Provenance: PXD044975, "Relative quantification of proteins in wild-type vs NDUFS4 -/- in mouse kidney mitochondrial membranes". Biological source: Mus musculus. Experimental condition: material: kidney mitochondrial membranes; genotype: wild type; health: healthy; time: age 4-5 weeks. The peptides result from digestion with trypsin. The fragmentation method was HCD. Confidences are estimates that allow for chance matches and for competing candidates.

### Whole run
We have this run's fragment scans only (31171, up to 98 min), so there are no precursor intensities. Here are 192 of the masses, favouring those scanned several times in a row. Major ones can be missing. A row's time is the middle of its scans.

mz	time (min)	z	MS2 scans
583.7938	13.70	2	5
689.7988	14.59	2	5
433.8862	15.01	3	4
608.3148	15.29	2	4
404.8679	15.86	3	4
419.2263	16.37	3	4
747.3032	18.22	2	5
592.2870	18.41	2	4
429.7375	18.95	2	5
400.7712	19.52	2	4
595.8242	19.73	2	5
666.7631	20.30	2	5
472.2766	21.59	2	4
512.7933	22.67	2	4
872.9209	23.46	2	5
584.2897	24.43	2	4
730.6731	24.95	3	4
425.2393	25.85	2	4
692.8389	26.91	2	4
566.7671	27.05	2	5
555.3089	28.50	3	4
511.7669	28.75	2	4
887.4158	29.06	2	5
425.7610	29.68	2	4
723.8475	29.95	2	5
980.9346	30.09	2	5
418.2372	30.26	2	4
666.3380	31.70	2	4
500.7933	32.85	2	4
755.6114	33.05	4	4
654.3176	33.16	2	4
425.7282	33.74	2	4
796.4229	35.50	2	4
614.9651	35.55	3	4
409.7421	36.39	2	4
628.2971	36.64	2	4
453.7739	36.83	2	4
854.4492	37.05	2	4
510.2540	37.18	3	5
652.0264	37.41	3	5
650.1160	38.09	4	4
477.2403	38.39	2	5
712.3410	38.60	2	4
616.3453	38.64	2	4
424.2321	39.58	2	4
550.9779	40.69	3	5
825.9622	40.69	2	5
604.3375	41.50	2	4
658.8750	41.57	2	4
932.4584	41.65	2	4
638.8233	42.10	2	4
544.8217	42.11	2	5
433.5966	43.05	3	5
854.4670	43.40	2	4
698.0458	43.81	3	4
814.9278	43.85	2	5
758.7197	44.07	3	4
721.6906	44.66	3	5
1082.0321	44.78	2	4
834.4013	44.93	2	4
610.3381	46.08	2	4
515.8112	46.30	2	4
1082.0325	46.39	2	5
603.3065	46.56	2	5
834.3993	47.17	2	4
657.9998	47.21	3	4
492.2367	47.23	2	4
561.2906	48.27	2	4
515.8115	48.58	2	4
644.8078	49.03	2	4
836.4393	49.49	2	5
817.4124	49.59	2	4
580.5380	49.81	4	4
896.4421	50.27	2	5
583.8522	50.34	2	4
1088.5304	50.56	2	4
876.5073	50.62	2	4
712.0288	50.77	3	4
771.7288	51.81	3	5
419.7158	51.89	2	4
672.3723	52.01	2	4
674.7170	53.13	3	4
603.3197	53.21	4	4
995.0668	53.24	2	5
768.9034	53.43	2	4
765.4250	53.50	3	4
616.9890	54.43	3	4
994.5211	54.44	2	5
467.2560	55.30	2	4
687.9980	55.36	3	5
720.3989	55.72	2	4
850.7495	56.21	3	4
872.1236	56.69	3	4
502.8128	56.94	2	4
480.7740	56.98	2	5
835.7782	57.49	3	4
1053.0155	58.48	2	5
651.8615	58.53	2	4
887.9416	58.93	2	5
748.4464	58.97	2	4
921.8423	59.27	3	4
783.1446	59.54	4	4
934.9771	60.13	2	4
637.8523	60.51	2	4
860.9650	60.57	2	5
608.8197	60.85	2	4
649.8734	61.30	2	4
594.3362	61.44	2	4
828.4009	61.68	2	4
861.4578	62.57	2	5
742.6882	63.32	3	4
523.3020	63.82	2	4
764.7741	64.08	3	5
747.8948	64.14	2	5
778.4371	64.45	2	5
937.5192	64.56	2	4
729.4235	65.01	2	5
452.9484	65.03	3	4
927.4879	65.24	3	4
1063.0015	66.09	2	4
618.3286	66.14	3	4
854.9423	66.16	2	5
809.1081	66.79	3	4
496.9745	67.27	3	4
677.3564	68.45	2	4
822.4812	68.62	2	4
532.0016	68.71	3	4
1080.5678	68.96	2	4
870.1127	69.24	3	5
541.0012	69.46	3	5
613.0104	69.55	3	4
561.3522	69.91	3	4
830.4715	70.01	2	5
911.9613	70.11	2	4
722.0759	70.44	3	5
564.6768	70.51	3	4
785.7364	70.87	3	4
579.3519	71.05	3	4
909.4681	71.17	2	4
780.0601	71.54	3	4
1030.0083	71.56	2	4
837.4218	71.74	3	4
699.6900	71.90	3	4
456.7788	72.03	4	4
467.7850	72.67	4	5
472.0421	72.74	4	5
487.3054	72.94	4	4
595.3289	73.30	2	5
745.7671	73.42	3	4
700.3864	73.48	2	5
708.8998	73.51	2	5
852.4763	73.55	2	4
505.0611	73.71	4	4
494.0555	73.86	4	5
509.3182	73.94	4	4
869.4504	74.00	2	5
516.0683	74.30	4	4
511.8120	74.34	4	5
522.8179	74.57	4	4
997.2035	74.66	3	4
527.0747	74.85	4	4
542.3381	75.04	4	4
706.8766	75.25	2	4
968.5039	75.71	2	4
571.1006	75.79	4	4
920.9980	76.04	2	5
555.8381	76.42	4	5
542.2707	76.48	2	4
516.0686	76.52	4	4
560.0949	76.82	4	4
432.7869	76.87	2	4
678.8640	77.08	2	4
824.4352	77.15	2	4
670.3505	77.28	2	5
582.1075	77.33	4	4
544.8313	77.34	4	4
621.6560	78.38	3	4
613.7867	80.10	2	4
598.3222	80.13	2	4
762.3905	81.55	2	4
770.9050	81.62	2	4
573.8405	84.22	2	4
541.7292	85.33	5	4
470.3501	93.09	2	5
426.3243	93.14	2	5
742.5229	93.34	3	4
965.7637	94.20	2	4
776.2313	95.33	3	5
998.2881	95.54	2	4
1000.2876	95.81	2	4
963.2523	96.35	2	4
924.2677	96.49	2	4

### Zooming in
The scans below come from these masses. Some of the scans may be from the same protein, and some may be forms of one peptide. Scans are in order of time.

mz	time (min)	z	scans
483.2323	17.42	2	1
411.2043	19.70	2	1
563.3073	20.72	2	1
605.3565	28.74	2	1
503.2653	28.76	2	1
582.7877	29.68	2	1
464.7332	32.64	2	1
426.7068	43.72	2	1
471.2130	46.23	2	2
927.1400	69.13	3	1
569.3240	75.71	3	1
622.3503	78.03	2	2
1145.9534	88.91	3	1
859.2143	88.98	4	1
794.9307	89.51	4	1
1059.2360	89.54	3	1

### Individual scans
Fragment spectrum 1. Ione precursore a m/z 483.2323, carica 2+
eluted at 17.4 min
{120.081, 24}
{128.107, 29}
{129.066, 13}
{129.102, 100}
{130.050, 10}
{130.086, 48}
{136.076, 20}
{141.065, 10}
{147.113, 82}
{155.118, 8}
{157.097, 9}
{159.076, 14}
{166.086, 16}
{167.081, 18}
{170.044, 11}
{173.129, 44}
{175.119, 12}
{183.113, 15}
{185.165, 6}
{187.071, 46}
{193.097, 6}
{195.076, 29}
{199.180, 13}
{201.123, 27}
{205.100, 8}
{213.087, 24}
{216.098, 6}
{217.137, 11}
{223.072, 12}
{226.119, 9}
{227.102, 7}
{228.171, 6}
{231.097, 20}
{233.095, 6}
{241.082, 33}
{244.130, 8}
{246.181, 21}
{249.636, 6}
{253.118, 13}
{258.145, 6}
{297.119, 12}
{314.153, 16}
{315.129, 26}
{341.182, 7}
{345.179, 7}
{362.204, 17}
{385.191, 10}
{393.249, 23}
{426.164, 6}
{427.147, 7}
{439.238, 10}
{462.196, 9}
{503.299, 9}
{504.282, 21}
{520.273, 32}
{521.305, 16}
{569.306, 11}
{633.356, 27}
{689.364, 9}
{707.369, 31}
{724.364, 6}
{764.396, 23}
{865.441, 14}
Peak identities:
- y1, 147.113
- y2, 246.181
- y3, 393.249
- y4, 521.305
- y6, 707.369
- y1-H2O, 129.102
- y1-NH3, 130.086
- y2-H2O, 228.171
- y4-H2O, 503.299
- y4-NH3, 504.282
- y6-H2O, 689.364
- b2-H2O, 241.082
- b4-H2O, 427.147
- a2, 231.097
- internal GEQ-H2O, 297.119
- internal GEQ, 315.129
- internal GEQF, 462.196
- imm. F, 120.081
Peptide candidates:
  EEGEQFVK, confident, 99%

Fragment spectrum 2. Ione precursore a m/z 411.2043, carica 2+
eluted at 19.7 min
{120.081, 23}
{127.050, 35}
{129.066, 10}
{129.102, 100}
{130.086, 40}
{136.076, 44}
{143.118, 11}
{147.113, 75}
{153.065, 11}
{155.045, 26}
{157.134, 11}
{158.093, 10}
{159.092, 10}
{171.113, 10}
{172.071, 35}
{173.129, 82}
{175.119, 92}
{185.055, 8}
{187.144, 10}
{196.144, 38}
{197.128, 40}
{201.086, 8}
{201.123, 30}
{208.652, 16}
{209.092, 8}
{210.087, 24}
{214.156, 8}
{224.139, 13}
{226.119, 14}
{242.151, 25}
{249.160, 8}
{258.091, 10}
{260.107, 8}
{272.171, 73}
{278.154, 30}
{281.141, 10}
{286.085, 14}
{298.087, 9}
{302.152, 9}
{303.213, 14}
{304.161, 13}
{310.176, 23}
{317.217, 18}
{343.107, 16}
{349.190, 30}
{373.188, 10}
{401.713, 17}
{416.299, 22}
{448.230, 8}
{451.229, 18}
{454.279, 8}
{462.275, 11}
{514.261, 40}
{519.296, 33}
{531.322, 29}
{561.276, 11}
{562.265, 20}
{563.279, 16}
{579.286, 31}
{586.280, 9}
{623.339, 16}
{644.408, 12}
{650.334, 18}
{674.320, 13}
Peak identities:
- y1, 147.113
- y2, 278.154
- y3, 349.190
- y4, 462.275
- y5, 519.296
- y6, 650.334
- b2, 172.071
- y1-H2O, 129.102
- y1-NH3, 130.086
- b2-NH3, 155.045
- b3-NH3, 286.085
- b4-NH3, 343.107
- internal GLA, 242.151
- internal MGL, 302.152
- internal MGLA, 373.188
Peptide candidates:
  GNMGLAMK, confident, 99%

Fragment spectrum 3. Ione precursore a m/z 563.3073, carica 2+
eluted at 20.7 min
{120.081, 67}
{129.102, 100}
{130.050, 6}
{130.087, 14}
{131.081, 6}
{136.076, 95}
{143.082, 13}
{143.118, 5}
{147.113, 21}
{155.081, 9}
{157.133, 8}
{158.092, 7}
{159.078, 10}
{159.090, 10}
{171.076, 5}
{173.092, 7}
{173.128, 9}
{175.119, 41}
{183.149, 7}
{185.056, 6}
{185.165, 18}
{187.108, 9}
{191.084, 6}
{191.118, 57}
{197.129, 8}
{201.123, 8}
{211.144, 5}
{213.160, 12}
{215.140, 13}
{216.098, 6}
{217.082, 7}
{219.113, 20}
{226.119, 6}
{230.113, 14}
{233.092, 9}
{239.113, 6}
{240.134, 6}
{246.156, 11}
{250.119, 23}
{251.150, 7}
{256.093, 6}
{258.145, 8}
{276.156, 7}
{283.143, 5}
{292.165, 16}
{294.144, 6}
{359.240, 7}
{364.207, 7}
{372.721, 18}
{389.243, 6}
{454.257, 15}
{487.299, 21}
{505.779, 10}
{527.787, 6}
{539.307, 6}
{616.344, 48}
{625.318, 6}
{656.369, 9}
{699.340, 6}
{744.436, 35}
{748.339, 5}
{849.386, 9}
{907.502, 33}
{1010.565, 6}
Peak identities:
- y1, 175.119
- y2, 246.156
- y3, 359.240
- y4, 487.299
- y5, 616.344
- y6, 744.436
- y6++, 372.721
- y7, 907.502
- y7++, 454.257
- y8++, 527.787
- b2, 219.113
- y1-NH3, 158.092
- y6-NH3++, 364.207
- a2, 191.118
- internal KE-H2O, 240.134
- internal KE, 258.145
- internal YK, 292.165
- imm. F, 120.081
- imm. Y, 136.076
Peptide candidates:
  AFYKEQLAR, confident, 99%

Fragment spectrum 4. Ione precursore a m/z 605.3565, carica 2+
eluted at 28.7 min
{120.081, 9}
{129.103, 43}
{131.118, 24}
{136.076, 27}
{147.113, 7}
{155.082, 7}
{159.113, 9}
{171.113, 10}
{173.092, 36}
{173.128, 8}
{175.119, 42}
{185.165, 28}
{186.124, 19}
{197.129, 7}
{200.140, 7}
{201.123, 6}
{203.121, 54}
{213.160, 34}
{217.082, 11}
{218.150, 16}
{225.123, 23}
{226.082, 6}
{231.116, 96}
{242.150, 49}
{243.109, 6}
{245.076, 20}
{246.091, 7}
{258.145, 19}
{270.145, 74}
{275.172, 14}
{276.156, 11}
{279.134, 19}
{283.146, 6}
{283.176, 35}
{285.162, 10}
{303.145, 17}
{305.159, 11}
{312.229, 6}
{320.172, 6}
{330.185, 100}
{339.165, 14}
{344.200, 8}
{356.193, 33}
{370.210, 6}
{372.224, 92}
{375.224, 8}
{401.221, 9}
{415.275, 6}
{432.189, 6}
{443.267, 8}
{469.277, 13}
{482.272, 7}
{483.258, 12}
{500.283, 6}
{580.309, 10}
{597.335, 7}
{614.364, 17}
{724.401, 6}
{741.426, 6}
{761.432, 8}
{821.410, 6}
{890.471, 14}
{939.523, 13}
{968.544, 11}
Peak identities:
- y2, 218.150
- y3, 275.172
- y4, 372.224
- y5, 500.283
- y7, 741.426
- y9, 968.544
- b2, 242.150
- b3, 356.193
- b4, 469.277
- b5, 597.335
- y2-H2O, 200.140
- y2-NH3, 201.123
- y3-NH3, 258.145
- y5-NH3, 483.258
- y7-NH3, 724.401
- b2-NH3, 225.123
- b3-NH3, 339.165
- b5-NH3, 580.309
- internal PGK, 283.176
- internal QLQ, 370.210
Peptide candidates:
  LQNLQLQPGKA, probable, 90%

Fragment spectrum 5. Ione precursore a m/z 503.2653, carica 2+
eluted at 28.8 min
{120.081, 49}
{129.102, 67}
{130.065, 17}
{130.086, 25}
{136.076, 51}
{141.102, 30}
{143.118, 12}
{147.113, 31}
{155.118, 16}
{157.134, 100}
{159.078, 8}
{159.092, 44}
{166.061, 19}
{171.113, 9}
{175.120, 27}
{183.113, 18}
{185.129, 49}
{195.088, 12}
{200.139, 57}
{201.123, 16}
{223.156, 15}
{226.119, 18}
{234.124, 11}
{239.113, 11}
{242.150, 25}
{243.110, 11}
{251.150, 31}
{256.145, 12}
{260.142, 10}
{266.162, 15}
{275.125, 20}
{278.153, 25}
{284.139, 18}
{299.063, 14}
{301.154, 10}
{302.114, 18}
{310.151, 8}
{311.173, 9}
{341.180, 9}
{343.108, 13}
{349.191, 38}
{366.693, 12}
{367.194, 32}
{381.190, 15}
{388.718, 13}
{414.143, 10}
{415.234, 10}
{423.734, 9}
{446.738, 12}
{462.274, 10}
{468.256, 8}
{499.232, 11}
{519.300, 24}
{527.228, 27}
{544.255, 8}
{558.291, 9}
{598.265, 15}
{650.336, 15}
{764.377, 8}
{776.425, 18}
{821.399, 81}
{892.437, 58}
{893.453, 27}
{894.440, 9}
Relative to scan 2, this peptide measures about 184.12 Da heavier. The peaks in common include scan 2's y1, y2, y3, y4, y5 and y6.
Peak identities:
- y1, 147.113
- y2, 278.153
- y3, 349.191
- y4, 462.274
- y5, 519.300
- y6, 650.336
- y7, 764.377
- y8, 821.399
- y9, 892.437
- b2, 185.129
- b3, 242.150
- b6, 544.255
- y1-H2O, 129.102
- y1-NH3, 130.086
- y2-H2O, 260.142
- b6-NH3, 527.228
- a2, 157.134
- internal AGN, 243.110
Peptide candidates:
  IAGNMGLAMK, confident, 99%

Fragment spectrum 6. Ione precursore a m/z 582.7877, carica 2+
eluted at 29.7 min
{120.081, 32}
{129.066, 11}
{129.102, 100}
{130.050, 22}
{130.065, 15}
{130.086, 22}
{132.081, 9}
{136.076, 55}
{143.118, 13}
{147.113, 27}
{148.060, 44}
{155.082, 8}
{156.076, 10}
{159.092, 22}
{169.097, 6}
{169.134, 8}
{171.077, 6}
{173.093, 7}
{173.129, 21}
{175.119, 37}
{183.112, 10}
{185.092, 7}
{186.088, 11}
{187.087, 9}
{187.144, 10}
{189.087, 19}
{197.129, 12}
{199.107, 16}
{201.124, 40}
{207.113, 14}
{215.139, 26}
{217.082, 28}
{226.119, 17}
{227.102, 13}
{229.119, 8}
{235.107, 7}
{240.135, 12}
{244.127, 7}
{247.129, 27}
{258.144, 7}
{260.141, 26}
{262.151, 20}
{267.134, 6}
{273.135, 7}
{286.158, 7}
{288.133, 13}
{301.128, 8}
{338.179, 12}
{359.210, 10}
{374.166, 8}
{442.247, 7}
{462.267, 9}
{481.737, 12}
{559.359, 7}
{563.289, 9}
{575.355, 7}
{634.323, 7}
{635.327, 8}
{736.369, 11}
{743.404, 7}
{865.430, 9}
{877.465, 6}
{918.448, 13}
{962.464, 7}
Peak identities:
- y1, 148.060
- y2, 247.129
- b2, 260.141
- b3, 359.210
- b8, 918.448
- y1-H2O, 130.050
- y2-H2O, 229.119
- imm. W, 159.092
Peptide candidates:
  MKVWTSGQVE, possible, 60%
  none of these, possible, 40%

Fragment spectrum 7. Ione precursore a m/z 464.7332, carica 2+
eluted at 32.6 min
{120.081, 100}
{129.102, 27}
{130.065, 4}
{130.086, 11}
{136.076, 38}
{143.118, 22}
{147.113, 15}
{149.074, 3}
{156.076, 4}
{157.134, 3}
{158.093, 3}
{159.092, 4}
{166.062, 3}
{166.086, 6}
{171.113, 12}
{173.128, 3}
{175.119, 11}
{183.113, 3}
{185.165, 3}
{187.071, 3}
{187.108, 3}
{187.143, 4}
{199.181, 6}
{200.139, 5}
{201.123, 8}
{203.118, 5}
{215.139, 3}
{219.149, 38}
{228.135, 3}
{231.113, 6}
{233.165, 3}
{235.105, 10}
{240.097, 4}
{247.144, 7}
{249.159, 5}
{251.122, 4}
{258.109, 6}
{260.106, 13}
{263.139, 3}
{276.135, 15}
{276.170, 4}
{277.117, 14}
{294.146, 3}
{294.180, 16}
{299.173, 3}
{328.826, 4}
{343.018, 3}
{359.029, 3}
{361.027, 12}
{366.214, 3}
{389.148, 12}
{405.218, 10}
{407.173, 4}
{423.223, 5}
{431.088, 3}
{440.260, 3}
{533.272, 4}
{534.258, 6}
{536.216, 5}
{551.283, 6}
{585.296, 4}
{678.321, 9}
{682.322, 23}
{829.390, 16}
Peak identities:
- y1, 147.113
- y2, 294.180
- y3, 423.223
- y4, 551.283
- y5, 682.322
- y6, 829.390
- b2, 247.144
- y1-H2O, 129.102
- y1-NH3, 130.086
- y2-H2O, 276.170
- y4-H2O, 533.272
- y4-NH3, 534.258
- a2, 219.149
- internal QE-H2O, 240.097
- internal QE, 258.109
- internal MQ, 260.106
- internal EF, 277.117
- internal MQE, 389.148
- internal FMQ, 407.173
- internal FMQE, 536.216
- imm. F, 120.081
Peptide candidates:
  VFMQEFK, confident, 99%

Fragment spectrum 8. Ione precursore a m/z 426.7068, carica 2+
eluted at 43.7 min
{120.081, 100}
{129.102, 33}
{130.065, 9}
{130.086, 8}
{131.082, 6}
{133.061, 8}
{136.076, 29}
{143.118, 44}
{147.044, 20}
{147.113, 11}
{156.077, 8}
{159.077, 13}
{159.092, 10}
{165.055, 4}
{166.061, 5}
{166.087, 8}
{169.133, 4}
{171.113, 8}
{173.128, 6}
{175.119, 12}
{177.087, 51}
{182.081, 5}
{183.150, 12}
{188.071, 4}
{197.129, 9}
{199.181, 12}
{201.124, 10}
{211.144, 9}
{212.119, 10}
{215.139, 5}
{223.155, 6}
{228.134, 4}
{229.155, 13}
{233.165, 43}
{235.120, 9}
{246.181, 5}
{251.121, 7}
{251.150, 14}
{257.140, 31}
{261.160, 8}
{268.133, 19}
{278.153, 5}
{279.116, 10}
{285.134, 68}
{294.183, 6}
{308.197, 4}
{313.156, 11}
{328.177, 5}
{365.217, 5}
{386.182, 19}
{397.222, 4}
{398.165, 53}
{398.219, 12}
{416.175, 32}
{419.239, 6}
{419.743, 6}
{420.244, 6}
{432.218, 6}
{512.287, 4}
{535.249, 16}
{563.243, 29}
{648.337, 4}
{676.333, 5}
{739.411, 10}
Peak identities:
- y2, 177.087
- b2, 285.134
- b3, 416.175
- b4, 563.243
- b5, 676.333
- y2-H2O, 159.077
- b3-H2O, 398.165
- a2, 257.140
- a4, 535.249
- a5, 648.337
- imm. F, 120.081
Peptide candidates:
  HFMFLSA, probable, 85%
  none of these, unlikely, 15%

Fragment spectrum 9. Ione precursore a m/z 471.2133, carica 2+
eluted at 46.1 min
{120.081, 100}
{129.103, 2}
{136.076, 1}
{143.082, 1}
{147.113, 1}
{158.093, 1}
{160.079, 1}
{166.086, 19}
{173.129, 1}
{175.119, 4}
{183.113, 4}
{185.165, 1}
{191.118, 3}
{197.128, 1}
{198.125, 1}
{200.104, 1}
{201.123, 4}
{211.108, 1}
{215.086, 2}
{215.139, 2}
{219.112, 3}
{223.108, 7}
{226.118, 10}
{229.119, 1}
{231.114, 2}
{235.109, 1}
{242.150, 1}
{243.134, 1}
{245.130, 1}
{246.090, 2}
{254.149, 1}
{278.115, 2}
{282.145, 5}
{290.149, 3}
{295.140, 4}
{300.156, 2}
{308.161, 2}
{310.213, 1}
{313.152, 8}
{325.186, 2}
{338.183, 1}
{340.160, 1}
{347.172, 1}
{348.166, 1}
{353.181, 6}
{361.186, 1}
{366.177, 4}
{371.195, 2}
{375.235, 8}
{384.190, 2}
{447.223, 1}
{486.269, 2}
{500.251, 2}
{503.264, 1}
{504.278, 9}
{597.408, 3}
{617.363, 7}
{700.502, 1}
Peak identities: none
Peptide candidates: unknown

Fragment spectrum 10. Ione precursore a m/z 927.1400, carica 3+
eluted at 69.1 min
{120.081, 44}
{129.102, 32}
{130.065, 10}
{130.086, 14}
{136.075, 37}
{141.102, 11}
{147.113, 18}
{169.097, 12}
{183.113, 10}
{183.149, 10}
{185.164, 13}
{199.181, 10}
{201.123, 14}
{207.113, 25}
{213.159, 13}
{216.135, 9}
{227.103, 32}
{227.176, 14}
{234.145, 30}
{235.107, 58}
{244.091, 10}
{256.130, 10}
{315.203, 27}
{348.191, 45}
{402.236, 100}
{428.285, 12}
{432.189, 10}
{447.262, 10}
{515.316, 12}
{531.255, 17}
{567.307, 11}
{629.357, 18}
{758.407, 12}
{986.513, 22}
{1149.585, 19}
Peak identities:
- y1, 147.113
- y2, 234.145
- y4, 402.236
- y5, 515.316
- y6, 629.357
- y7, 758.407
- y9, 986.513
- y10, 1149.585
- b2, 235.107
- b3, 348.191
- b4, 447.262
- y1-H2O, 129.102
- y1-NH3, 130.086
- y2-H2O, 216.135
- a2, 207.113
- internal PA-CO, 141.102
- internal PA, 169.097
- internal SL-H2O, 183.113
- internal LV-CO, 185.164
- internal LL-CO, 199.181
- internal SL, 201.123
- internal LV, 213.159
- internal PE, 227.103
- internal LL, 227.176
- internal EN, 244.091
- internal PAS, 256.130
- internal PGYN, 432.189
- internal PGYNV, 531.255
- imm. F, 120.081
- imm. Y, 136.075
Peptide candidates:
  SFLVNPEPGYNVSLLYDLENLPASK, probable, 90%

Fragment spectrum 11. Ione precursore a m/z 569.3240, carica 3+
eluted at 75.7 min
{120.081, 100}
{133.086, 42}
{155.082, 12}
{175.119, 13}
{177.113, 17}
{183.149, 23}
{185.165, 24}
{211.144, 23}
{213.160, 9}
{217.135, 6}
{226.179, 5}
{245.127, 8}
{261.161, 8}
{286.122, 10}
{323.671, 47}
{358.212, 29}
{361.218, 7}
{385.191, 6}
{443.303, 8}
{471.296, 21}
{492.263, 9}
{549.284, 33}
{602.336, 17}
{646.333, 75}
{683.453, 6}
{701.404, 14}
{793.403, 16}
Peak identities:
- y1, 175.119
- y3, 361.218
- y4, 492.263
- y5, 549.284
- y6, 646.333
- y6++, 323.671
- y7, 793.403
- b2, 213.160
- b6, 683.453
- y2-NH3, 245.127
- a2, 185.165
- internal PG, 155.082
- internal LP-CO, 183.149
- internal LP, 211.144
- internal LF, 261.161
- internal PGM, 286.122
- internal PLF, 358.212
- internal PGMV, 385.191
- internal LPLF, 471.296
- internal PLFLM, 602.336
- internal PLFLMV, 701.404
- imm. F, 120.081
Peptide candidates:
  VLPLFLMVFPGMVSR, confident, 99%

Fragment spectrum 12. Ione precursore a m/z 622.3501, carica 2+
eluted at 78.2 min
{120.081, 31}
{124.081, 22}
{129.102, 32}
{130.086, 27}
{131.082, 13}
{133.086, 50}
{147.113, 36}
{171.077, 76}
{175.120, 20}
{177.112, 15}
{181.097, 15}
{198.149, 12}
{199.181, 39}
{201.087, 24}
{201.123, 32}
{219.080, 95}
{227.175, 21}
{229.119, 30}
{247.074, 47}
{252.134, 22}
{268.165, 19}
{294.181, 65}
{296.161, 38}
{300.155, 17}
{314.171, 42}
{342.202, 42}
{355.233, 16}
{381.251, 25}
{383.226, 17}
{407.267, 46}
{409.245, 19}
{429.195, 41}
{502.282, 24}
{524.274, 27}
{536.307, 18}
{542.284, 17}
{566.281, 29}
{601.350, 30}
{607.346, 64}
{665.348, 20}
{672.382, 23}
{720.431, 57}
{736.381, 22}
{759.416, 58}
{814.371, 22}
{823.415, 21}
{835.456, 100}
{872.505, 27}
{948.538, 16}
Peak identities:
- y1, 147.113
- y2, 294.181
- y3, 407.267
- y4, 536.307
- y5, 607.346
- y6, 720.431
- y7, 835.456
- y8, 948.538
- b3, 296.161
- b4, 409.245
- b5, 524.274
- y1-H2O, 129.102
- y1-NH3, 130.086
- a3, 268.165
- a4, 381.251
- internal DIA, 300.155
- internal IAE, 314.171
- internal LLD, 342.202
- internal DIAE, 429.195
- imm. F, 120.081
Peptide candidates:
  [Gln->pyro-Glu]-QALLDIAELFK, confident, 99%

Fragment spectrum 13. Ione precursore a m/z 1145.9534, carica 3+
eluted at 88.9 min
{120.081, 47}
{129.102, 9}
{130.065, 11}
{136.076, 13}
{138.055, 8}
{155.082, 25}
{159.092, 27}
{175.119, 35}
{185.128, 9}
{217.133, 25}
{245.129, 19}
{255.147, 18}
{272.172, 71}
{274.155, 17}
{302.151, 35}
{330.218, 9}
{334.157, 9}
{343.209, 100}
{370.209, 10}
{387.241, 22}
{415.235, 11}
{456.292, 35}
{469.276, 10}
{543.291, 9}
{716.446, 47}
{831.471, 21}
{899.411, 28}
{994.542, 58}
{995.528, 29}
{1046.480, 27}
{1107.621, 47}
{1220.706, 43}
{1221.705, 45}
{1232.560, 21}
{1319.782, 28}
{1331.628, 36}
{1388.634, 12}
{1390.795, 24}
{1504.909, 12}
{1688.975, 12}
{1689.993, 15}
Peak identities:
- y1, 175.119
- y2, 272.172
- y3, 343.209
- y4, 456.292
- y6, 716.446
- y7, 831.471
- y8, 994.542
- y9, 1107.621
- y10, 1220.706
- y11, 1319.782
- y12, 1390.795
- y16, 1688.975
- b7, 899.411
- b8, 1046.480
- b9, 1232.560
- b10, 1331.628
- y2-NH3, 255.147
- internal GP, 155.082
- internal AL, 185.128
- internal PF-CO, 217.133
- internal PF, 245.129
- internal GPF, 302.151
- internal FW, 334.157
- internal GPFI, 415.235
- internal PFIGGA, 543.291
- imm. F, 120.081
- imm. Y, 136.076
- imm. W, 159.092
- y10 iso1, 1221.705
- y16 iso1, 1689.993
Peptide candidates:
  NFSNHWIFWVGPFIGGALAVLIYDFILAPR via the M+2 peak, confident, 99%

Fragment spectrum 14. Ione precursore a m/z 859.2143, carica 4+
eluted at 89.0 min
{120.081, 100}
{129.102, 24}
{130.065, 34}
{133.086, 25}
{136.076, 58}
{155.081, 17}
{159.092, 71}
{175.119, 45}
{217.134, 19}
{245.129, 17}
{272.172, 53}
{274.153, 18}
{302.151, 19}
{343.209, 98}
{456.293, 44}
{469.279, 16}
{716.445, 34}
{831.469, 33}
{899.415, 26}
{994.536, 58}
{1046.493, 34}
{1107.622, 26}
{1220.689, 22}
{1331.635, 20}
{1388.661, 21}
Peak identities:
- y1, 175.119
- y2, 272.172
- y3, 343.209
- y4, 456.293
- y6, 716.445
- y7, 831.469
- y8, 994.536
- y9, 1107.622
- b7, 899.415
- b8, 1046.493
- b10, 1331.635
- b11, 1388.661
- internal GP, 155.081
- internal PF-CO, 217.134
- internal PF, 245.129
- internal GPF, 302.151
- imm. F, 120.081
- imm. Y, 136.076
- imm. W, 159.092
Peptide candidates:
  NFSNHWIFWVGPFIGGALAVLIYDFILAPR, probable, 90%

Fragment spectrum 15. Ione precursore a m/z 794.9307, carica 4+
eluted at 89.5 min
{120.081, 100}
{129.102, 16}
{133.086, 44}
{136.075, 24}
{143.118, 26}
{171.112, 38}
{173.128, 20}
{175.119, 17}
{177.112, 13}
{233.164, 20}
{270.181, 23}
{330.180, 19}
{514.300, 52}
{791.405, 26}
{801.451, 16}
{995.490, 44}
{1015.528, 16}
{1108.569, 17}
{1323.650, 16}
Peak identities:
- y1, 175.119
- y4, 514.300
- y6, 791.405
- y8, 995.490
- y9, 1108.569
- y12, 1323.650
- y18++, 1015.528
- b2, 171.112
- b3, 270.181
- b8, 801.451
- y5-H2O++, 330.180
- a2, 143.118
- imm. F, 120.081
- imm. Y, 136.075
Peptide candidates:
  AVVAEFLAMTLFVFISIGSALGFNYPLER via the M+1 peak, probable, 90%

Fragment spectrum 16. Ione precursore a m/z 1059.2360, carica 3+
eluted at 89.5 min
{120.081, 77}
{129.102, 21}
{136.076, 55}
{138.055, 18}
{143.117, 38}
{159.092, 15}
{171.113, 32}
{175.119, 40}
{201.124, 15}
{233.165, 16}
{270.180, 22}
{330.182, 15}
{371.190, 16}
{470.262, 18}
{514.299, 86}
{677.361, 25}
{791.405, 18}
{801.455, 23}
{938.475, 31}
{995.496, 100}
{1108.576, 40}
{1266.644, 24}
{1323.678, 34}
Peak identities:
- y1, 175.119
- y4, 514.299
- y5, 677.361
- y6, 791.405
- y7, 938.475
- y8, 995.496
- y9, 1108.576
- y11, 1266.644
- y12, 1323.678
- b2, 171.113
- b3, 270.180
- b5, 470.262
- b8, 801.455
- y5-H2O++, 330.182
- a2, 143.117
- internal IS, 201.124
- imm. F, 120.081
- imm. Y, 136.076
Peptide candidates:
  AVVAEFLAMTLFVFISIGSALGFNYPLER, probable, 90%

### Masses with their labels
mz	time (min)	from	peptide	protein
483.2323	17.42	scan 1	EEGEQFVK	Scp2
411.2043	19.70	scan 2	GNMGLAMK	Scp2
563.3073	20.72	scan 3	AFYKEQLAR	Chchd3
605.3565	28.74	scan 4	LQNLQLQPGKA	Scp2
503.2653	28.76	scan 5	IAGNMGLAMK	Scp2
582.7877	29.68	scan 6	MKVWTSGQVE (uncertain)	Aqp1, if the peptide is right
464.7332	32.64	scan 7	VFMQEFK	Arpc2
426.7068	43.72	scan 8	HFMFLSA	Ndufs5
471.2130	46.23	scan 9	not assigned	-
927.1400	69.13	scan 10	SFLVNPEPGYNVSLLYDLENLPASK	Arpc2
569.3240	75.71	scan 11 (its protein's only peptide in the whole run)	VLPLFLMVFPGMVSR	Slc5a11 (rests on one peptide)
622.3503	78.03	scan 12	[Gln->pyro-Glu]-QALLDIAELFK	Cpt1b
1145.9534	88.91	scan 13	NFSNHWIFWVGPFIGGALAVLIYDFILAPR via the M+2 peak	Aqp1
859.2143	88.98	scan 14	NFSNHWIFWVGPFIGGALAVLIYDFILAPR	Aqp1
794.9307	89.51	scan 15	AVVAEFLAMTLFVFISIGSALGFNYPLER via the M+1 peak	Aqp1
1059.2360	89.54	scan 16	AVVAEFLAMTLFVFISIGSALGFNYPLER	Aqp1

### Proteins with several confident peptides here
- Scans 1, 2, 4 and 5: 4 peptides of Sterol carrier protein 2 (Scp2, P32020). These scans cover residues 446-453 and 525-545 of its 547 residues.
- Scans 7 and 10: 2 peptides of Actin-related protein 2/3 complex subunit 2 (Arpc2, Q9CVB6). These scans cover residues 82-106 and 180-186 of its 300 residues.
- Scans 13, 14, 15 and 16: 2 peptides of Aquaporin-1 (Aqp1, Q02013). These scans cover residues 13-41 and 205-234 of its 269 residues. Scan 6 may belong here too.